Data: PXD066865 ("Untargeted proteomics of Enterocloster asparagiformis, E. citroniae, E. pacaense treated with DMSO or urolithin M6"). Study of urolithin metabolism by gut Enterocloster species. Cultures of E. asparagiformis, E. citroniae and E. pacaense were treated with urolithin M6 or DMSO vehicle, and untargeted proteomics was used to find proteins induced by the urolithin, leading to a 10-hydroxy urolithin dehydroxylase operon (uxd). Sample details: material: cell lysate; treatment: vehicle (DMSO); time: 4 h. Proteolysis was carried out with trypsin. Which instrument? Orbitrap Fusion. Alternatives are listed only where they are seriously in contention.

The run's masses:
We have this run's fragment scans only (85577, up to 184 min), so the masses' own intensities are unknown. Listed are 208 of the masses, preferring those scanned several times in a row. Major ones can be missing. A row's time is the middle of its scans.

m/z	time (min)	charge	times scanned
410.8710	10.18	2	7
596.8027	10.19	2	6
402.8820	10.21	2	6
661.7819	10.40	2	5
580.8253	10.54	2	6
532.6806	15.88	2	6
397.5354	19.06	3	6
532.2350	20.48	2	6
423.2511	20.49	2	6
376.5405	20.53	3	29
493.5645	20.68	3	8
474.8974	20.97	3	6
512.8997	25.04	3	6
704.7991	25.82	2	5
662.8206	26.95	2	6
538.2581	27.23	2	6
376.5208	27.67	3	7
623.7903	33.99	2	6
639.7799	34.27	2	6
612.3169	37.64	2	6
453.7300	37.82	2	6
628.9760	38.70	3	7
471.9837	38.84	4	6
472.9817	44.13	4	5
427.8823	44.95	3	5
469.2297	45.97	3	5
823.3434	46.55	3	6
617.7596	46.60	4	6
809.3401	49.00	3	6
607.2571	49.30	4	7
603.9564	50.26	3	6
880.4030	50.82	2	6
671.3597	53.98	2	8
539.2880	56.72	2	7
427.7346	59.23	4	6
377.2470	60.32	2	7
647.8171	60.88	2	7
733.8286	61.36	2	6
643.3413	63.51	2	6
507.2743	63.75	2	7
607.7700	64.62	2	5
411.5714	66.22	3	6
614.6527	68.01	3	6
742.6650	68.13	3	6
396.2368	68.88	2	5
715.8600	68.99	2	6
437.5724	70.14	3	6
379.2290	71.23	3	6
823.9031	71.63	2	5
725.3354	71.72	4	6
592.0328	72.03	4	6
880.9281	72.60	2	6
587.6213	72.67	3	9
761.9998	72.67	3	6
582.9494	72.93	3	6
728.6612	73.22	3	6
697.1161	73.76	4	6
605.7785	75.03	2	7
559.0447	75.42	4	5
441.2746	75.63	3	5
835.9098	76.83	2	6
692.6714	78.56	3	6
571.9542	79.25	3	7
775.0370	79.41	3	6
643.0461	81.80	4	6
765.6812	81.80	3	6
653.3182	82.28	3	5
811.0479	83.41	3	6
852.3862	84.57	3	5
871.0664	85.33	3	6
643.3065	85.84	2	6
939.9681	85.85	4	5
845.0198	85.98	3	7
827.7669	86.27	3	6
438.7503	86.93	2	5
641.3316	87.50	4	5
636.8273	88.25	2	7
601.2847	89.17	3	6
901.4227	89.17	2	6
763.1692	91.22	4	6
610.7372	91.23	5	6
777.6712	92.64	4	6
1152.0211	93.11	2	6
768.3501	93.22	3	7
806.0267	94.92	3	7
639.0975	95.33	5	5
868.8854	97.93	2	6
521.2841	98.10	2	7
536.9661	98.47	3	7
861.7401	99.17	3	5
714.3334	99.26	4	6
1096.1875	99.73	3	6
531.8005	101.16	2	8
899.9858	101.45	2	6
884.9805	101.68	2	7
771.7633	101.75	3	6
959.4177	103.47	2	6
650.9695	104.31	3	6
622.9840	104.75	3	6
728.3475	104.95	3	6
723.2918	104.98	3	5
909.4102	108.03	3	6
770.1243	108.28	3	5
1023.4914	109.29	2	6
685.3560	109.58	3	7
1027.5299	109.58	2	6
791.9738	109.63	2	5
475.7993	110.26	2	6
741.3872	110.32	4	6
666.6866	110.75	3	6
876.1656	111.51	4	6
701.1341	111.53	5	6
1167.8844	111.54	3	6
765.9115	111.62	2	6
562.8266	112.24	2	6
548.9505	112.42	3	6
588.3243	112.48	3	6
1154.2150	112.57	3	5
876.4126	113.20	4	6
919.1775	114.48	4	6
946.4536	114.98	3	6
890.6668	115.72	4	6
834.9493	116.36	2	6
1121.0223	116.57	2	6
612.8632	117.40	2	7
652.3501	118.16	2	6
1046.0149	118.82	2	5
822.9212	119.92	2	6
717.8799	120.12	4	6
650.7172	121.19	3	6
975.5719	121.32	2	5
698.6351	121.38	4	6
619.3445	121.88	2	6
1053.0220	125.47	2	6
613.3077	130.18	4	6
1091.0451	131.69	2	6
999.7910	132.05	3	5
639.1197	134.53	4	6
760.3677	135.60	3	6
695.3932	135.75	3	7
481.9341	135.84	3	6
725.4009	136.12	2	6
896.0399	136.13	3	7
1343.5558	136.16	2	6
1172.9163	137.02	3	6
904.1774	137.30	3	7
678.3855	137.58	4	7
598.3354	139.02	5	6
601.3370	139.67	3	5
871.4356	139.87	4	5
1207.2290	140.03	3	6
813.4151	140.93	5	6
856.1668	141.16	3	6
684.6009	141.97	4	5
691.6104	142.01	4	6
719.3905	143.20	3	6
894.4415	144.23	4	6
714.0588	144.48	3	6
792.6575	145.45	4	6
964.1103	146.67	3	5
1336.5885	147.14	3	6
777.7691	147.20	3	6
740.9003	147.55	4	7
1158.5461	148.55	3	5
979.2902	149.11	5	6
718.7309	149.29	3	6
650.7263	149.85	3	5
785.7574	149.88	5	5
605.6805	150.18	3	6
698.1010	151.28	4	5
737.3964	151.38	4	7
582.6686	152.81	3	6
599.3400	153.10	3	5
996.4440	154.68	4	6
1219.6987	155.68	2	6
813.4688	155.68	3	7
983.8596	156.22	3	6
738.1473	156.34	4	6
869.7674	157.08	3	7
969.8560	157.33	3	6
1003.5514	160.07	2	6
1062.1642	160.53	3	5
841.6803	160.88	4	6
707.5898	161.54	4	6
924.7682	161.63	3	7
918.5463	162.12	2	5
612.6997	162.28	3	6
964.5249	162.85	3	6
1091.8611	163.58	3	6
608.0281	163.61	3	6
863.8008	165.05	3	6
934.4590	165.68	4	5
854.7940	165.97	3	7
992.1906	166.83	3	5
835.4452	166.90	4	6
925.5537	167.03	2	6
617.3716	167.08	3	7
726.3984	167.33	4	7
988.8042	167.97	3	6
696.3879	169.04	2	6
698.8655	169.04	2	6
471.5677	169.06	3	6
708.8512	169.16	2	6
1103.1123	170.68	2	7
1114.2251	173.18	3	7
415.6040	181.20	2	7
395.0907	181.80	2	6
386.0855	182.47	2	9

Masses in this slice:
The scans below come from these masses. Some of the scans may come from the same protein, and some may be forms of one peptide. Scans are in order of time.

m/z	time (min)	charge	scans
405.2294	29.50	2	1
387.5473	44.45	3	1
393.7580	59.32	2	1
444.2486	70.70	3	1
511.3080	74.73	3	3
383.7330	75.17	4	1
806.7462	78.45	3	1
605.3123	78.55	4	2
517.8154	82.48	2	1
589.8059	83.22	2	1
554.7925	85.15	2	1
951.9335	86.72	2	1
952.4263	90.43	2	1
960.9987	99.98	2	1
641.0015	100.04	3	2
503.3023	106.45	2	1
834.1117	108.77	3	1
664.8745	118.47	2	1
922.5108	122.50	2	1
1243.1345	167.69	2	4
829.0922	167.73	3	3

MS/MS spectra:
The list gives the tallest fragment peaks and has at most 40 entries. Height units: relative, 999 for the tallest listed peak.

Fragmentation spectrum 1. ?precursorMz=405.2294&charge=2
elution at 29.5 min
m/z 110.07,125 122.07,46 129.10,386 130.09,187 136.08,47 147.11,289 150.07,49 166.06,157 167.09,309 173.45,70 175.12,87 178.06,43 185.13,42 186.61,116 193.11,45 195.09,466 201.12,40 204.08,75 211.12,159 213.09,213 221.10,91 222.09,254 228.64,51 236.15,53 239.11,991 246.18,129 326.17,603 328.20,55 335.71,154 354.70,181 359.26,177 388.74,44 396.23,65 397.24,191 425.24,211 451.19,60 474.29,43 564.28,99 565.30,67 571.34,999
Assigned peaks: 110.07 imm. H, 129.10 y1-H2O, 130.09 y1-NH3, 147.11 y1, 211.12 a2, 213.09 internal PD, 221.10 b2-H2O, 239.11 b2, 246.18 y2, 326.17 internal PDL, 354.70 y6 2+, 359.26 y3, 425.24 internal PDLV, 451.19 b4, 474.29 y4, 564.28 b5, 571.34 y5
Possible identities:
- THPDLVK, probability 90%
- THPDIVK, probability 10%
Mass alone cannot separate the I and L versions.
Protein: Transcription termination/antitermination protein NusA (nusA, A0A3E2VD11, Enterocloster citroniae)

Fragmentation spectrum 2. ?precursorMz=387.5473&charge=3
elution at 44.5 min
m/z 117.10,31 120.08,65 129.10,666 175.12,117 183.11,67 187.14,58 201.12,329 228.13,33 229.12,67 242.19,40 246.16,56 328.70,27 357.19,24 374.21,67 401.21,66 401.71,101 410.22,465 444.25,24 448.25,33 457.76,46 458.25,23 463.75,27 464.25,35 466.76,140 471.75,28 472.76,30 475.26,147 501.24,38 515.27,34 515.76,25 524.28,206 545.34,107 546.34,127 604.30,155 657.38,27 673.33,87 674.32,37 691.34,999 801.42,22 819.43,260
Assigned peaks: 175.12 y1, 201.12 a2, 229.12 b2, 242.19 internal IK, 246.16 y2, 357.19 y3-NH3, 374.21 y3, 401.21 y7-H2O 2+, 401.71 y7-NH3 2+, 410.22 y7 2+, 444.25 internal DIKS, 457.76 y8-H2O 2+, 458.25 b8 2+, 466.76 y8 2+, 475.26 y4, 515.27 y9-H2O 2+, 515.76 y9-NH3 2+, 524.28 y9 2+, 604.30 y5, 673.33 y6-H2O, 674.32 y6-NH3, 691.34 y6, 801.42 y7-H2O, 819.43 y7
Possible identities:
- IDIKSETQAR, probability 99%
Protein: Transcription termination/antitermination protein NusA (nusA, A0A3E2VD11, Enterocloster citroniae)

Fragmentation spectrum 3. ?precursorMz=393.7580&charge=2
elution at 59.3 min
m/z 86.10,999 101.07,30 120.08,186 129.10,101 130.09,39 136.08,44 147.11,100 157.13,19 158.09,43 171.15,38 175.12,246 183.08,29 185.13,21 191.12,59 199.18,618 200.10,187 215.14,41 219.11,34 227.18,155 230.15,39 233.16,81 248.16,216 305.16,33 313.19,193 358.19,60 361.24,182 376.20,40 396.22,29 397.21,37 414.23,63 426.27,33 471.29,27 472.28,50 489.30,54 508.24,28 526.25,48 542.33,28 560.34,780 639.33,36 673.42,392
Assigned peaks: 86.10 imm. L/I, 101.07 imm. Q, 129.10 y1-H2O, 130.09 y1-NH3, 147.11 y1, 157.13 internal LA-CO, 185.13 internal LA, 199.18 a2, 200.10 internal AQ, 215.14 internal LT, 227.18 b2, 230.15 y2-H2O, 248.16 y2, 313.19 internal LAQ, 361.24 y3, 414.23 internal AQLT, 426.27 b4, 471.29 y4-H2O, 472.28 y4-NH3, 489.30 y4, 542.33 y5-H2O, 560.34 y5, 673.42 y6
Possible identities:
- ILAQLTK, probability 99%
Protein: SH3 domain protein (CLOSTASPAR_06661, C0DBK6, [Clostridium] asparagiforme)

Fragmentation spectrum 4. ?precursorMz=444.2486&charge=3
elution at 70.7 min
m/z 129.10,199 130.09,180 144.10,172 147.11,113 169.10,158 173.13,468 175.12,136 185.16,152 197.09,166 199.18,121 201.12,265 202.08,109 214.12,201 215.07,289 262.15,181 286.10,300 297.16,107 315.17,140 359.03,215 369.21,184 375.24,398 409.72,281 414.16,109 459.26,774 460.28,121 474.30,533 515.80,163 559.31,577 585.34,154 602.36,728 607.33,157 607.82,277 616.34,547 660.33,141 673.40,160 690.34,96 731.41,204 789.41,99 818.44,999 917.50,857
Assigned peaks: 129.10 y1-H2O, 130.09 y1-NH3, 147.11 y1, 173.13 internal SI-CO, 197.09 b2-NH3, 201.12 internal SI, 202.08 internal NS, 214.12 b2, 315.17 y3-H2O, 409.72 y7 2+, 459.26 y8 2+, 515.80 y9 2+, 559.31 y10 2+, 585.34 y5-NH3, 602.36 y5, 607.33 y11-H2O 2+, 607.82 y11-NH3 2+, 616.34 y11 2+, 731.41 y6, 818.44 y7, 917.50 y8
Possible identities:
- VNSIVSELRGEK, probability 99%
Protein: Transcription termination/antitermination protein NusA (nusA, A0A3E2VD11, Enterocloster citroniae)

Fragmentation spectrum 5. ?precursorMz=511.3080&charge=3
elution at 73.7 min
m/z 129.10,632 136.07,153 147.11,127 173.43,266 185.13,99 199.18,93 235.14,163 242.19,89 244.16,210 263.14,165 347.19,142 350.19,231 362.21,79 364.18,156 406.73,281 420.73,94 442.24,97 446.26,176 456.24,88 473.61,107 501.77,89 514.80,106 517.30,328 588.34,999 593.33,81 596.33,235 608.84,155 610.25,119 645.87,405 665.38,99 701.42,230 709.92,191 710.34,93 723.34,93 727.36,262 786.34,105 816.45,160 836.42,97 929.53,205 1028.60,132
Assigned peaks: 129.10 y1-H2O, 136.07 imm. Y, 147.11 y1, 242.19 b2, 244.16 y2, 362.21 internal VYV, 473.61 y12 3+, 514.80 y9 2+, 588.34 y5, 596.33 y10 2+, 645.87 y11 2+, 709.92 y12 2+, 816.45 y7, 929.53 y8, 1028.60 y9
Possible identities:
- IKVYVIEVKDTPK, probability 50%
- IKVYVLEVKDTPK, probability 50%
Mass alone cannot separate the I and L versions.
Protein: Transcription termination/antitermination protein NusA (nusA, A0A3E2VD11, Enterocloster citroniae)

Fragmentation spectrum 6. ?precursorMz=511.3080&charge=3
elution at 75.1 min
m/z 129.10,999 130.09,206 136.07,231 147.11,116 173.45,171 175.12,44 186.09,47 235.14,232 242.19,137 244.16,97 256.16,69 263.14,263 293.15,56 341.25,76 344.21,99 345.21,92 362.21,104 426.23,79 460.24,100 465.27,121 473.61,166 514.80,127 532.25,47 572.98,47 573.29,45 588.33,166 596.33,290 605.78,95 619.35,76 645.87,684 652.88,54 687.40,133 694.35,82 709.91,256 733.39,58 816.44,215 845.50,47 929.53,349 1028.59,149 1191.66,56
Assigned peaks: 129.10 y1-H2O, 130.09 y1-NH3, 136.07 imm. Y, 147.11 y1, 235.14 internal VY-CO, 242.19 b2, 244.16 y2, 263.14 internal VY, 341.25 b3, 344.21 y6 2+, 345.21 y3, 362.21 internal VYV, 460.24 y4, 465.27 y8 2+, 473.61 y12 3+, 514.80 y9 2+, 588.33 y5, 596.33 y10 2+, 645.87 y11 2+, 687.40 y6, 709.91 y12 2+, 816.44 y7, 929.53 y8, 1028.59 y9, 1191.66 y10
Possible identities:
- IKVYVIEVKDTPK, probability 50%
- IKVYVLEVKDTPK, probability 50%
Mass alone cannot separate the I and L versions.
Protein: Transcription termination/antitermination protein NusA (nusA, A0A3E2VD11, Enterocloster citroniae)

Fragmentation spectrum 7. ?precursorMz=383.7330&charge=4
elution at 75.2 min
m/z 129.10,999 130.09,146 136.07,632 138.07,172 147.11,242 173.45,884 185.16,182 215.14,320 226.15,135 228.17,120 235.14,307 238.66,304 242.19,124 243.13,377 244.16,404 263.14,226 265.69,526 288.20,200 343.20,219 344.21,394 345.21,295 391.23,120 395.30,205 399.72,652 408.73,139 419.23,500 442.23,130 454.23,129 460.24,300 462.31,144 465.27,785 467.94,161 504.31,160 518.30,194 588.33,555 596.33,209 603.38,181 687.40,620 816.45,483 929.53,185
Assigned peaks: 129.10 y1-H2O, 130.09 y1-NH3, 136.07 imm. Y, 147.11 y1, 215.14 internal IE-CO, 226.15 y2-H2O, 228.17 internal KV, 235.14 internal VY-CO, 242.19 b2, 243.13 internal IE, 244.16 y2, 263.14 internal VY, 344.21 y6 2+, 345.21 y3, 399.72 y7-H2O 2+, 408.73 y7 2+, 442.23 y4-H2O, 460.24 y4, 465.27 y8 2+, 504.31 b4, 588.33 y5, 596.33 y10 2+, 603.38 b5, 687.40 y6, 816.45 y7, 929.53 y8
Possible identities:
- IKVYVIEVKDTPK, probability 50%
- IKVYVLEVKDTPK, probability 50%
Mass alone cannot separate the I and L versions.
Protein: Transcription termination/antitermination protein NusA (nusA, A0A3E2VD11, Enterocloster citroniae)

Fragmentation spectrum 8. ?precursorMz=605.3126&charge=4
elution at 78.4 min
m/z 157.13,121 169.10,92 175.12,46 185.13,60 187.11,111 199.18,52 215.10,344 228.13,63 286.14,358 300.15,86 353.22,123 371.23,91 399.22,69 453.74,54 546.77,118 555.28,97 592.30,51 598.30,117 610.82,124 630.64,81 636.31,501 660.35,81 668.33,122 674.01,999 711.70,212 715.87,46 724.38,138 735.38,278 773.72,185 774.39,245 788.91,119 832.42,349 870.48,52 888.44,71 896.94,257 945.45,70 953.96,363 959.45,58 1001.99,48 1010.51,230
Assigned peaks: 157.13 internal AI-CO, 175.12 y1, 185.13 internal AI, 187.11 a2, 215.10 b2, 228.13 internal LN, 286.14 b3, 300.15 internal DAI, 371.23 a4, 399.22 b4, 453.74 y7 2+, 546.77 y9 2+, 555.28 y14 3+, 598.30 y15 3+, 610.82 y10 2+, 636.31 y16 3+, 660.35 y11 2+, 674.01 y17 3+, 711.70 y18 3+, 715.87 y12-NH3 2+, 724.38 y12 2+, 735.38 y19 3+, 773.72 y20 3+, 788.91 y13 2+, 832.42 y14 2+, 896.94 y15 2+, 945.45 y16-NH3 2+, 953.96 y16 2+, 1001.99 y17-NH3 2+, 1010.51 y17 2+
Possible identities:
- VDAILNESEQVKGETFRPTER, probability 99%
Protein: Transcription termination/antitermination protein NusA (nusA, A0A3E2VD11, Enterocloster citroniae)

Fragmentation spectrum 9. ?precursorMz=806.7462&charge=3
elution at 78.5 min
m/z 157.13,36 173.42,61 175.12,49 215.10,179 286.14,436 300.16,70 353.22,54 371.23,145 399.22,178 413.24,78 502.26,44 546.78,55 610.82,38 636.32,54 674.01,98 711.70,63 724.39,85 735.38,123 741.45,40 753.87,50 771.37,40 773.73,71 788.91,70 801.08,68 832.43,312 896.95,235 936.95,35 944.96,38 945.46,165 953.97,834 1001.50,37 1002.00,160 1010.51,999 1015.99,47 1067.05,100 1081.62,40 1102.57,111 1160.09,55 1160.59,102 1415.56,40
Same neutral mass as scan 8, in a different charge state and at about the same time. The peaks in common include that scan's y13 2+, y14 2+, y15 2+, y16 2+, y17 2+, y18 3+, y19 3+ and y20 3+.
Assigned peaks: 175.12 y1, 215.10 b2, 286.14 b3, 300.16 internal DAI, 371.23 a4, 399.22 b4, 413.24 internal DAIL, 502.26 y4, 546.78 y9 2+, 610.82 y10 2+, 711.70 y18 3+, 724.39 y12 2+, 735.38 y19 3+, 773.73 y20 3+, 788.91 y13 2+, 801.08 prec-NH3 3+, 832.43 y14 2+, 896.95 y15 2+, 944.96 y16-H2O 2+, 945.46 y16-NH3 2+, 953.97 y16 2+, 1001.50 y17-H2O 2+, 1002.00 y17-NH3 2+, 1010.51 y17 2+, 1067.05 y18 2+, 1102.57 y19 2+, 1160.09 y20 2+, 1160.59 y20 2+ 13C
Possible identities:
- VDAILNESEQVKGETFRPTER, probability 99%
Protein: Transcription termination/antitermination protein NusA (nusA, A0A3E2VD11, Enterocloster citroniae)

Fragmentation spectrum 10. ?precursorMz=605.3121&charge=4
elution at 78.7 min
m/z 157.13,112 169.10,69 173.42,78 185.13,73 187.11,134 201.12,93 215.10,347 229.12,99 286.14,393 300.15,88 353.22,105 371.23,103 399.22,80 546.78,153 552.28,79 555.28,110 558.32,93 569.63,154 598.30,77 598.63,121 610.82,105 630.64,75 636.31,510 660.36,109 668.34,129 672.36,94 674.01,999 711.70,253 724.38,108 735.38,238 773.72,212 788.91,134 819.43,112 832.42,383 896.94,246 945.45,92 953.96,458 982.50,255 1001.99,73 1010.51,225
The same precursor as scan 8 and at about the same time. Recurring here: scan 8's y15 3+, y16 2+, y16 3+, y17 2+, y17 3+, y18 3+, y19 3+ and y20 3+.
Assigned peaks: 157.13 internal AI-CO, 185.13 internal AI, 187.11 a2, 215.10 b2, 286.14 b3, 300.15 internal DAI, 371.23 a4, 399.22 b4, 546.78 y9 2+, 555.28 y14 3+, 598.30 y15 3+, 598.63 y15 3+ 13C, 610.82 y10 2+, 636.31 y16 3+, 660.36 y11 2+, 674.01 y17 3+, 711.70 y18 3+, 724.38 y12 2+, 735.38 y19 3+, 773.72 y20 3+, 788.91 y13 2+, 832.42 y14 2+, 896.94 y15 2+, 945.45 y16-NH3 2+, 953.96 y16 2+, 1001.99 y17-NH3 2+, 1010.51 y17 2+
Possible identities:
- VDAILNESEQVKGETFRPTER, probability 99%
Protein: Transcription termination/antitermination protein NusA (nusA, A0A3E2VD11, Enterocloster citroniae)

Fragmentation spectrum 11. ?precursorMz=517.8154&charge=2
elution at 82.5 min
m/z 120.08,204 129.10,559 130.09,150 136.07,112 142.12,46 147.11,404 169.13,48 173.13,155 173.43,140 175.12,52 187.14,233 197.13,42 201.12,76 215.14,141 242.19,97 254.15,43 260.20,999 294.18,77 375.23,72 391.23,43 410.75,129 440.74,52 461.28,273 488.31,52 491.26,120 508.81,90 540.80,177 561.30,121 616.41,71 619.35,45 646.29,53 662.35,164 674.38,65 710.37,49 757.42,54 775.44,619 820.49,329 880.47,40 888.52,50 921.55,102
Assigned peaks: 120.08 imm. F, 129.10 y1-H2O, 130.09 y1-NH3, 147.11 y1, 187.14 a2, 197.13 b2-H2O, 215.14 b2, 242.19 y2-H2O, 254.15 b3-H2O, 260.20 y2, 375.23 y3, 410.75 y7 2+, 461.28 y8 2+, 488.31 y4, 508.81 prec-H2O 2+, 616.41 y5, 757.42 b7-H2O, 775.44 b7, 820.49 y7, 888.52 b8, 921.55 y8
Possible identities:
- LTGFKIDIK, probability 99%
Protein: Transcription termination/antitermination protein NusA (nusA, A0A3E2VD11, Enterocloster citroniae)

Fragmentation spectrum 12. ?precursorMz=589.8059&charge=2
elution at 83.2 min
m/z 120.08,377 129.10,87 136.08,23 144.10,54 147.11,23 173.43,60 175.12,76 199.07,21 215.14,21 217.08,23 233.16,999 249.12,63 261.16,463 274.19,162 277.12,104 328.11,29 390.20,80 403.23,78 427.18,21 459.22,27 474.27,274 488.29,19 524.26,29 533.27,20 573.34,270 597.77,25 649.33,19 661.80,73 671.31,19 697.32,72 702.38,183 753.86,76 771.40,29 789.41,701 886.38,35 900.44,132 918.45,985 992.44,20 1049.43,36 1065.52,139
Assigned peaks: 120.08 imm. F, 175.12 y1, 199.07 internal ES-H2O, 217.08 internal ES, 233.16 a2, 249.12 internal FE-CO, 261.16 b2, 274.19 y2, 277.12 internal FE, 390.20 b3, 403.23 y3, 459.22 b4-H2O, 474.27 y4, 524.26 y9-H2O 2+, 533.27 y9 2+, 573.34 y5, 702.38 y6, 771.40 y7-H2O, 789.41 y7, 900.44 y8-H2O, 918.45 y8, 1065.52 y9
Possible identities:
- LFESEVAEVR, probability 99%
Protein: Transcription termination/antitermination protein NusA (nusA, A0A3E2VD11, Enterocloster citroniae)

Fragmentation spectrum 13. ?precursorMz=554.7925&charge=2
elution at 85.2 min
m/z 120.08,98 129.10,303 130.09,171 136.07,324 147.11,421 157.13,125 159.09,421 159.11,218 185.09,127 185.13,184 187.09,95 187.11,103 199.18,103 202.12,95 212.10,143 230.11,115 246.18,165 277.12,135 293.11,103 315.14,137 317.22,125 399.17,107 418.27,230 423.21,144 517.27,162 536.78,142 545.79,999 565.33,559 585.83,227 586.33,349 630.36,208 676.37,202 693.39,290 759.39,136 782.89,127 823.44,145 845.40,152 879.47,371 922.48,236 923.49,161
Assigned peaks: 120.08 imm. F, 129.10 y1-H2O, 130.09 y1-NH3, 147.11 y1, 159.09 imm. W, 202.12 a2, 212.10 b2-H2O, 230.11 b2, 246.18 y2, 315.14 internal WQ, 317.22 y3, 399.17 b3-NH3, 418.27 y4, 545.79 prec-H2O 2+, 565.33 y5, 676.37 y6-NH3, 693.39 y6, 845.40 b7-H2O, 879.47 y7
Possible identities:
- QTWQFTAVK, probability 99%
Protein: Nitroreductase family protein (WMQ36_28970, A0ABV1DF41, Enterocloster hominis)

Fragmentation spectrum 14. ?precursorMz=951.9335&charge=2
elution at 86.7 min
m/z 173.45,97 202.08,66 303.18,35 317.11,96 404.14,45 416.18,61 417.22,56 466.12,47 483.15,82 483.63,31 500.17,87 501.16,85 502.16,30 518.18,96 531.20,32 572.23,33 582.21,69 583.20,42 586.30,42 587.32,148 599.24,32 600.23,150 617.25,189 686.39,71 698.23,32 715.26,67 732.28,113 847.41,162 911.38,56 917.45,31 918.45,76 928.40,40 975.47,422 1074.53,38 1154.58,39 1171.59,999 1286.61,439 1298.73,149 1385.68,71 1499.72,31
Assigned peaks: 202.08 b2, 303.18 y3, 317.11 b3, 404.14 b4, 416.18 internal DSNV, 417.22 y4, 500.17 b5-H2O, 501.16 b5-NH3, 518.18 b5, 586.30 y12 2+, 587.32 y6, 599.24 b6-H2O, 600.23 b6-NH3, 617.25 b6, 686.39 y7, 715.26 b7-NH3, 732.28 b7, 847.41 y8, 918.45 y9, 928.40 b9, 975.47 y10, 1074.53 y11, 1171.59 y12, 1286.61 y13, 1385.68 y14, 1499.72 y15
Possible identities:
- SNDSNVDPVGAC[+58.0055]VGLNGAR, probability 90%
Protein: Transcription termination/antitermination protein NusA (nusA, A0A3E2VD11, Enterocloster citroniae)

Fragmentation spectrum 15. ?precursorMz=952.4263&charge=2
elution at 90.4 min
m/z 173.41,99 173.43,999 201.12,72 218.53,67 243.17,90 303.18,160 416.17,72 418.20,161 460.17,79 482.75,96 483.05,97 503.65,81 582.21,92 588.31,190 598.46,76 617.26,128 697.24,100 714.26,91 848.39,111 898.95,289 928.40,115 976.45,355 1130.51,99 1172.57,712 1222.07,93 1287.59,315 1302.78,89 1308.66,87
Compared with scan 14, the neutral mass is about 0.99 Da heavier. The peaks in common include that scan's b6, b9 and y3. Shifted by that mass: that scan's y4 to 418.20, y6 to 588.31, y8 to 848.39, y10 to 976.45, y12 to 1172.57.
Assigned peaks: 303.18 y3, 416.17 internal DSNV, 418.20 y4, 588.31 y6, 617.26 b6, 714.26 b7-H2O, 848.39 y8, 928.40 b9, 976.45 y10, 1172.57 y12, 1287.59 y13
Possible identities:
- SNDSNVDPVGAC[+58.0055]VGLN[+0.9840]GAR, probability 90%
Protein: Transcription termination/antitermination protein NusA (nusA, A0A3E2VD11, Enterocloster citroniae)

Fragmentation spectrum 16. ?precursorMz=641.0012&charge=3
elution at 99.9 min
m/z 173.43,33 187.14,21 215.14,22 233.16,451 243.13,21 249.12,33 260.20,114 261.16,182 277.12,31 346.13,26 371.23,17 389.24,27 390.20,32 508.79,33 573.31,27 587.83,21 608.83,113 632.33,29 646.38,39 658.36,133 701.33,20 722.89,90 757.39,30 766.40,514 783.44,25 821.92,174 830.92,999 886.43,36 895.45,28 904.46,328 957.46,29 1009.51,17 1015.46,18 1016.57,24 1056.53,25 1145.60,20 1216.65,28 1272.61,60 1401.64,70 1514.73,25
Compared with scan 12, this peptide measures about 742.38 Da heavier. Shared peaks include that scan's b2 and b3. Moved by the same mass, divided by the ion's charge: that scan's y2 to 1016.57 (y9 here), y4 to 1216.65 (y11 here), y9 2+ to 904.46 (y16 2+ here).
Assigned peaks: 215.14 internal EI-CO, 233.16 a2, 243.13 internal EI, 249.12 internal FE-CO, 260.20 y2, 261.16 b2, 277.12 internal FE, 346.13 internal ESE, 371.23 y3-H2O, 389.24 y3, 390.20 b3, 508.79 y9 2+, 573.31 y10 2+, 608.83 y11 2+, 646.38 y6, 658.36 y12 2+, 722.89 y13 2+, 757.39 y14-H2O 2+, 766.40 y14 2+, 821.92 y15-H2O 2+, 830.92 y15 2+, 895.45 y16-H2O 2+, 904.46 y16 2+, 1016.57 y9, 1216.65 y11
Possible identities:
- LFESEVAEVRDGTVEIK, probability 99%
Protein: Transcription termination/antitermination protein NusA (nusA, A0A3E2VD11, Enterocloster citroniae)

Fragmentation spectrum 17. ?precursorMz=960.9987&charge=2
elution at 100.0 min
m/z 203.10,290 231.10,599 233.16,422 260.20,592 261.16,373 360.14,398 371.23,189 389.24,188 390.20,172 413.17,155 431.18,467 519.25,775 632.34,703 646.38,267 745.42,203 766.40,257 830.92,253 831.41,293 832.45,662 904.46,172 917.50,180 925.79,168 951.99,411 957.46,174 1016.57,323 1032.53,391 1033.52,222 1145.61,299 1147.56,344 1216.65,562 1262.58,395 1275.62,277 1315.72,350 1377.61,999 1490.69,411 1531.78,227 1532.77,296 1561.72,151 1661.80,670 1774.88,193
The same neutral mass as scan 16, at another charge and at about the same time. Recurring here: scan 16's y2, y3, y6, y9, y11, y14 2+, y15 2+ and y16 2+.
Assigned peaks: 233.16 a2, 260.20 y2, 261.16 b2, 371.23 y3-H2O, 389.24 y3, 390.20 b3, 646.38 y6, 766.40 y14 2+, 830.92 y15 2+, 831.41 b15 2+, 904.46 y16 2+, 917.50 y8, 951.99 prec-H2O 2+, 1016.57 y9, 1145.61 y10, 1216.65 y11, 1275.62 b11, 1315.72 y12, 1531.78 y14, 1532.77 b14, 1661.80 b15, 1774.88 b16
Possible identities:
- LFESEVAEVRDGTVEIK, probability 99%
Protein: Transcription termination/antitermination protein NusA (nusA, A0A3E2VD11, Enterocloster citroniae)
Probable second peptide in the scan: TEEALDDDAESIITNER (2+), giving 231.10 b2, 360.14 b3, 431.18 b4, 519.25 y4, 632.34 y5, 745.42 y6, 832.45 y7, 1032.53 y9, 1147.56 y10, 1262.58 y11, 1377.61 y12, 1490.69 y13, 1561.72 y14

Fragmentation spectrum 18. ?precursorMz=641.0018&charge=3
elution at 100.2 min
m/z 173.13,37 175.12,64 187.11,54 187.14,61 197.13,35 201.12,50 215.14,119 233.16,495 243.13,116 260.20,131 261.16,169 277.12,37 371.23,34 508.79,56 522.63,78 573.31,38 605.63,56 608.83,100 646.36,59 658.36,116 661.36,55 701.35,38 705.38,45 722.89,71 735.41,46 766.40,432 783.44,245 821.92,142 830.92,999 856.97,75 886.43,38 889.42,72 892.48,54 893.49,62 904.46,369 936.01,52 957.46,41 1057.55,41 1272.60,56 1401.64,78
The same neutral mass as scan 17, in a different charge state and at about the same time. Recurring here: that scan's b2, y2, y14 2+, y15 2+ and y16 2+.
Assigned peaks: 173.13 internal TV-CO, 201.12 internal TV, 215.14 internal EI-CO, 233.16 a2, 243.13 internal EI, 260.20 y2, 261.16 b2, 277.12 internal FE, 371.23 y3-H2O, 508.79 y9 2+, 573.31 y10 2+, 608.83 y11 2+, 658.36 y12 2+, 722.89 y13 2+, 766.40 y14 2+, 821.92 y15-H2O 2+, 830.92 y15 2+, 904.46 y16 2+
Possible identities:
- LFESEVAEVRDGTVEIK, probability 99%
Protein: Transcription termination/antitermination protein NusA (nusA, A0A3E2VD11, Enterocloster citroniae)

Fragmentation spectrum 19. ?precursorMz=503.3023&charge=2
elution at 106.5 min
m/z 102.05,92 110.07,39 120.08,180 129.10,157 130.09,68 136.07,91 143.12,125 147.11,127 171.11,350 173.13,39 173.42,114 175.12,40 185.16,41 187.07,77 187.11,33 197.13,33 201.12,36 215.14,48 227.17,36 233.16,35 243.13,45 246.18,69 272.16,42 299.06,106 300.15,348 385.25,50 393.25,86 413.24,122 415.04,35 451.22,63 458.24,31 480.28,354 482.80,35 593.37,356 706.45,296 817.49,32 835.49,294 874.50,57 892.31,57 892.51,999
Assigned peaks: 102.05 imm. E, 120.08 imm. F, 129.10 y1-H2O, 130.09 y1-NH3, 143.12 a2, 147.11 y1, 171.11 b2, 173.13 internal IS-CO, 187.07 internal GE, 201.12 internal IS, 215.14 internal EL-CO, 227.17 internal LI, 243.13 internal EL, 246.18 y2, 272.16 a3, 300.15 b3, 393.25 y3, 413.24 b4, 480.28 y4, 593.37 y5, 706.45 y6, 817.49 y7-H2O, 835.49 y7, 874.50 y8-H2O, 892.51 y8
Possible identities:
- IGELISFVK, probability 99%
Protein: Uncharacterized protein (GPL26_27035, A0A3E2VII3, Enterocloster citroniae)

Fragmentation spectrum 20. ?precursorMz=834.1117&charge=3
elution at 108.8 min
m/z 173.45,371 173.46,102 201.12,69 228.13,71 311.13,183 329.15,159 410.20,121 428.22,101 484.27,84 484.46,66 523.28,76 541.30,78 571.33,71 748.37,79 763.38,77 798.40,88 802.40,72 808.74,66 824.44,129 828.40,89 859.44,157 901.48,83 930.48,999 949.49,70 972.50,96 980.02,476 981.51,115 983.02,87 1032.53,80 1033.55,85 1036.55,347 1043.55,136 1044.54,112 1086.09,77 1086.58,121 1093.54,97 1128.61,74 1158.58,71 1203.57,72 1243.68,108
Assigned peaks: 201.12 internal LS, 228.13 internal QV, 311.13 b3-H2O, 329.15 b3, 410.20 b4-H2O, 428.22 b4, 523.28 b5-H2O, 541.30 b5, 802.40 y7, 824.44 y15 2+, 859.44 y8, 930.48 y17 2+, 972.50 y9, 980.02 y18 2+, 1036.55 y19 2+, 1043.55 y10, 1086.09 y20 2+, 1086.58 y20 2+ 13C, 1243.68 y12
Possible identities:
- EAQVIVPDYQLSLAIGKEGQNAR picked at isotope +1, probability 90%
Protein: Transcription termination/antitermination protein NusA (nusA, A0A3E2VD11, Enterocloster citroniae)

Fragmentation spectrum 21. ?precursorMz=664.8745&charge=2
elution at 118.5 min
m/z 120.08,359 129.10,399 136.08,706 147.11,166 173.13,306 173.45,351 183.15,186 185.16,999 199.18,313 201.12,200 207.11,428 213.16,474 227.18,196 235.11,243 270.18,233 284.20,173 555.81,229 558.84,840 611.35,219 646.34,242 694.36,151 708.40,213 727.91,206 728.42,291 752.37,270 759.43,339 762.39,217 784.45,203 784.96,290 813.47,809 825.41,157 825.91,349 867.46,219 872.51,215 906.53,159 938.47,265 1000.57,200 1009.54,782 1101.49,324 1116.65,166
Assigned peaks: 129.10 y1-H2O, 147.11 y1, 173.13 a2, 201.12 b2, 555.81 y10-H2O 2+, 646.34 y6, 759.43 y7, 872.51 y8, 1000.57 y9
Possible identities:
- SLQQLLDDGVLK, probability 90%
Protein: Uncharacterized protein (GPL26_27035, A0A3E2VII3, Enterocloster citroniae)

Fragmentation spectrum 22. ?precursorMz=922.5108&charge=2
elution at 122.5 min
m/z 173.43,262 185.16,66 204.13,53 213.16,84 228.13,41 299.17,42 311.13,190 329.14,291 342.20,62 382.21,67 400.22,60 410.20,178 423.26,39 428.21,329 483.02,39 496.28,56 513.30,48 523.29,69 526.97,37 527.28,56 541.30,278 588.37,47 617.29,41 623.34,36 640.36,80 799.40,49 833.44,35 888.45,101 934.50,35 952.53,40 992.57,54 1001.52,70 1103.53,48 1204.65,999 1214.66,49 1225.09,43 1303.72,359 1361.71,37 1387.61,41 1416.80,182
Assigned peaks: 185.16 internal VI-CO, 204.13 y2, 213.16 internal VI, 228.13 internal QV, 299.17 internal AQV, 311.13 b3-H2O, 329.14 b3, 410.20 b4-H2O, 428.21 b4, 513.30 a5, 523.29 b5-H2O, 541.30 b5, 588.37 y6, 617.29 internal PDYQL, 623.34 b6-NH3, 640.36 b6, 992.57 y9, 1204.65 y11, 1303.72 y12, 1416.80 y13
Possible identities:
- EAQVIVPDYQLSLAIGK, probability 90%
Protein: Transcription termination/antitermination protein NusA (nusA, A0A3E2VD11, Enterocloster citroniae)

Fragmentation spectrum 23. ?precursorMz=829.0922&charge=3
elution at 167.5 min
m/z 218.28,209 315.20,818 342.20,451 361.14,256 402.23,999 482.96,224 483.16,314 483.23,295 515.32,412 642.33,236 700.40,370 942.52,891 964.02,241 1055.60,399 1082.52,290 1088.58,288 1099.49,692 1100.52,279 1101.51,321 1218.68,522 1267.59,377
Assigned peaks: 315.20 y3, 342.20 b3, 402.23 y4, 515.32 y5, 700.40 y7, 942.52 y9, 1055.60 y10, 1099.49 b9, 1218.68 y11, 1267.59 b11
Possible identities:
- IDIINWDDNPAYLIENALSPAK, probability 90%
Protein: Transcription termination/antitermination protein NusA (nusA, A0A3E2VD11, Enterocloster citroniae)

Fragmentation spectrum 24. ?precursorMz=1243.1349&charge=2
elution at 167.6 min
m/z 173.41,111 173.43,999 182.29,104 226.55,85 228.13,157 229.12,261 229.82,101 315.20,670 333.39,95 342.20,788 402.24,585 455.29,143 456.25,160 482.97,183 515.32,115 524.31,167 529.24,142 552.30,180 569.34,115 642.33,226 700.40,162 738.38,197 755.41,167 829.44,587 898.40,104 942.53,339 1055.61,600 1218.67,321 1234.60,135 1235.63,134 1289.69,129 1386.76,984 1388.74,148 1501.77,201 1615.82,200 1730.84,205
The same neutral mass as scan 23, at another charge and at about the same time. Shared peaks include scan 23's b3, y3, y4, y5, y7, y9, y10 and y11.
Assigned peaks: 228.13 internal IN, 229.12 b2, 315.20 y3, 342.20 b3, 402.24 y4, 455.29 b4, 456.25 internal DIIN, 515.32 y5, 529.24 internal INWD, 552.30 b5-NH3, 569.34 b5, 700.40 y7, 738.38 b6-NH3, 755.41 b6, 829.44 y8, 942.53 y9, 1055.61 y10, 1218.67 y11, 1234.60 prec-NH3 2+, 1289.69 y12, 1386.76 y13, 1615.82 y15, 1730.84 y16
Possible identities:
- IDIINWDDNPAYLIENALSPAK, probability 99%
Protein: Transcription termination/antitermination protein NusA (nusA, A0A3E2VD11, Enterocloster citroniae)

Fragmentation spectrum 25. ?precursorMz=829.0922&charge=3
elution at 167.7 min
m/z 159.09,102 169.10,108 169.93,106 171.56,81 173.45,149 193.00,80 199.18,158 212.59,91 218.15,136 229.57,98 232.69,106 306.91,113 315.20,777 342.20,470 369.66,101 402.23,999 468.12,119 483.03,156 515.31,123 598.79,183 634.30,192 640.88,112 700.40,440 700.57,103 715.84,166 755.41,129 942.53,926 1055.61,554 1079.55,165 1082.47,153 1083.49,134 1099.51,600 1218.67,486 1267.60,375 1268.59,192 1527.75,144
The same precursor as scan 23 and at about the same time. The peaks in common include that scan's b11, y3, y4, y5, y7, y9, y10 and y11.
Assigned peaks: 159.09 imm. W, 169.10 internal PA, 218.15 y2, 315.20 y3, 342.20 b3, 402.23 y4, 515.31 y5, 700.40 y7, 755.41 b6, 942.53 y9, 1055.61 y10, 1082.47 b9-NH3, 1099.51 b9, 1218.67 y11, 1267.60 b11
Possible identities:
- IDIINWDDNPAYLIENALSPAK, probability 99%
Protein: Transcription termination/antitermination protein NusA (nusA, A0A3E2VD11, Enterocloster citroniae)

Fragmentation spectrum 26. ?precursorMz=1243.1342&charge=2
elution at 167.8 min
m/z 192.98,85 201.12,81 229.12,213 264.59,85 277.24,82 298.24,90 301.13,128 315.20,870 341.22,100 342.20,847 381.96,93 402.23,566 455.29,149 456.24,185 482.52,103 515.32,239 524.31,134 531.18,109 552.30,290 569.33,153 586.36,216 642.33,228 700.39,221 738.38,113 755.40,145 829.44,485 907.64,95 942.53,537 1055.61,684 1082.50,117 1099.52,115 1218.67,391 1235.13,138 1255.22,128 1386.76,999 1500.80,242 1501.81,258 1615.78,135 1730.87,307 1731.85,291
The same neutral mass as scan 23, at another charge and at about the same time. The peaks in common include scan 23's b3, y3, y4, y5, y7, y9, y10 and y11.
Assigned peaks: 201.12 a2, 229.12 b2, 301.13 internal NW, 315.20 y3, 341.22 internal IIN, 342.20 b3, 402.23 y4, 455.29 b4, 456.24 internal DIIN, 515.32 y5, 552.30 b5-NH3, 569.33 b5, 586.36 y6, 700.39 y7, 738.38 b6-NH3, 755.40 b6, 829.44 y8, 942.53 y9, 1055.61 y10, 1218.67 y11, 1386.76 y13, 1500.80 y14, 1501.81 y14 13C, 1730.87 y16
Possible identities:
- IDIINWDDNPAYLIENALSPAK, probability 99%
Protein: Transcription termination/antitermination protein NusA (nusA, A0A3E2VD11, Enterocloster citroniae)

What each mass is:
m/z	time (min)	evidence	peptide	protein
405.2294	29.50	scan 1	THPDLVK	nusA
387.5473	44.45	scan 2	IDIKSETQAR	nusA
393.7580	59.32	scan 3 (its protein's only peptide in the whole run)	ILAQLTK	SH3 domain protein (C0DBK6) (rests on one peptide)
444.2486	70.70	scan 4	VNSIVSELRGEK	nusA
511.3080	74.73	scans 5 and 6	IKVYVIEVKDTPK (I or L uncertain)	nusA
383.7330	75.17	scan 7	IKVYVIEVKDTPK (I or L uncertain)	nusA
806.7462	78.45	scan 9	VDAILNESEQVKGETFRPTER	nusA
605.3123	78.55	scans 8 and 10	VDAILNESEQVKGETFRPTER	nusA
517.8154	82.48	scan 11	LTGFKIDIK	nusA
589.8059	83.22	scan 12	LFESEVAEVR	nusA
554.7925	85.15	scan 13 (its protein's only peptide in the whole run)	QTWQFTAVK	Nitroreductase family protein (A0ABV1DF41) (rests on one peptide)
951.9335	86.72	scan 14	SNDSNVDPVGAC[+58.0055]VGLNGAR	nusA
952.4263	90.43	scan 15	SNDSNVDPVGAC[+58.0055]VGLN[+0.9840]GAR	nusA
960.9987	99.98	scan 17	LFESEVAEVRDGTVEIK	nusA
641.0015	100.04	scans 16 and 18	LFESEVAEVRDGTVEIK	nusA
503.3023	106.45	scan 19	IGELISFVK	Uncharacterized protein (A0A3E2VII3)
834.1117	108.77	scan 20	EAQVIVPDYQLSLAIGKEGQNAR picked at isotope +1	nusA
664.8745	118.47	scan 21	SLQQLLDDGVLK	Uncharacterized protein (A0A3E2VII3)
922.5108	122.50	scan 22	EAQVIVPDYQLSLAIGK	nusA
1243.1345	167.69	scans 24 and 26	IDIINWDDNPAYLIENALSPAK	nusA
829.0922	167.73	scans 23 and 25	IDIINWDDNPAYLIENALSPAK	nusA

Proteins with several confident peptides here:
- Scans 1, 2, 4, 5, 6, 7, 8, 9, 10, 11, 12, 14, 15, 16, 17, 18, 20, 22, 23, 24, 25 and 26: 12 peptides of Transcription termination/antitermination protein NusA (nusA, A0A3E2VD11, Enterocloster citroniae). These scans cover residues 157-190, 199-205, 207-223, 239-291, 303-325 and 330-344 of its 390 residues.
- Scans 19 and 21: 2 peptides of Uncharacterized protein (GPL26_27035, A0A3E2VII3, Enterocloster citroniae). These scans cover residues 195-203 and 417-428 of its 431 residues.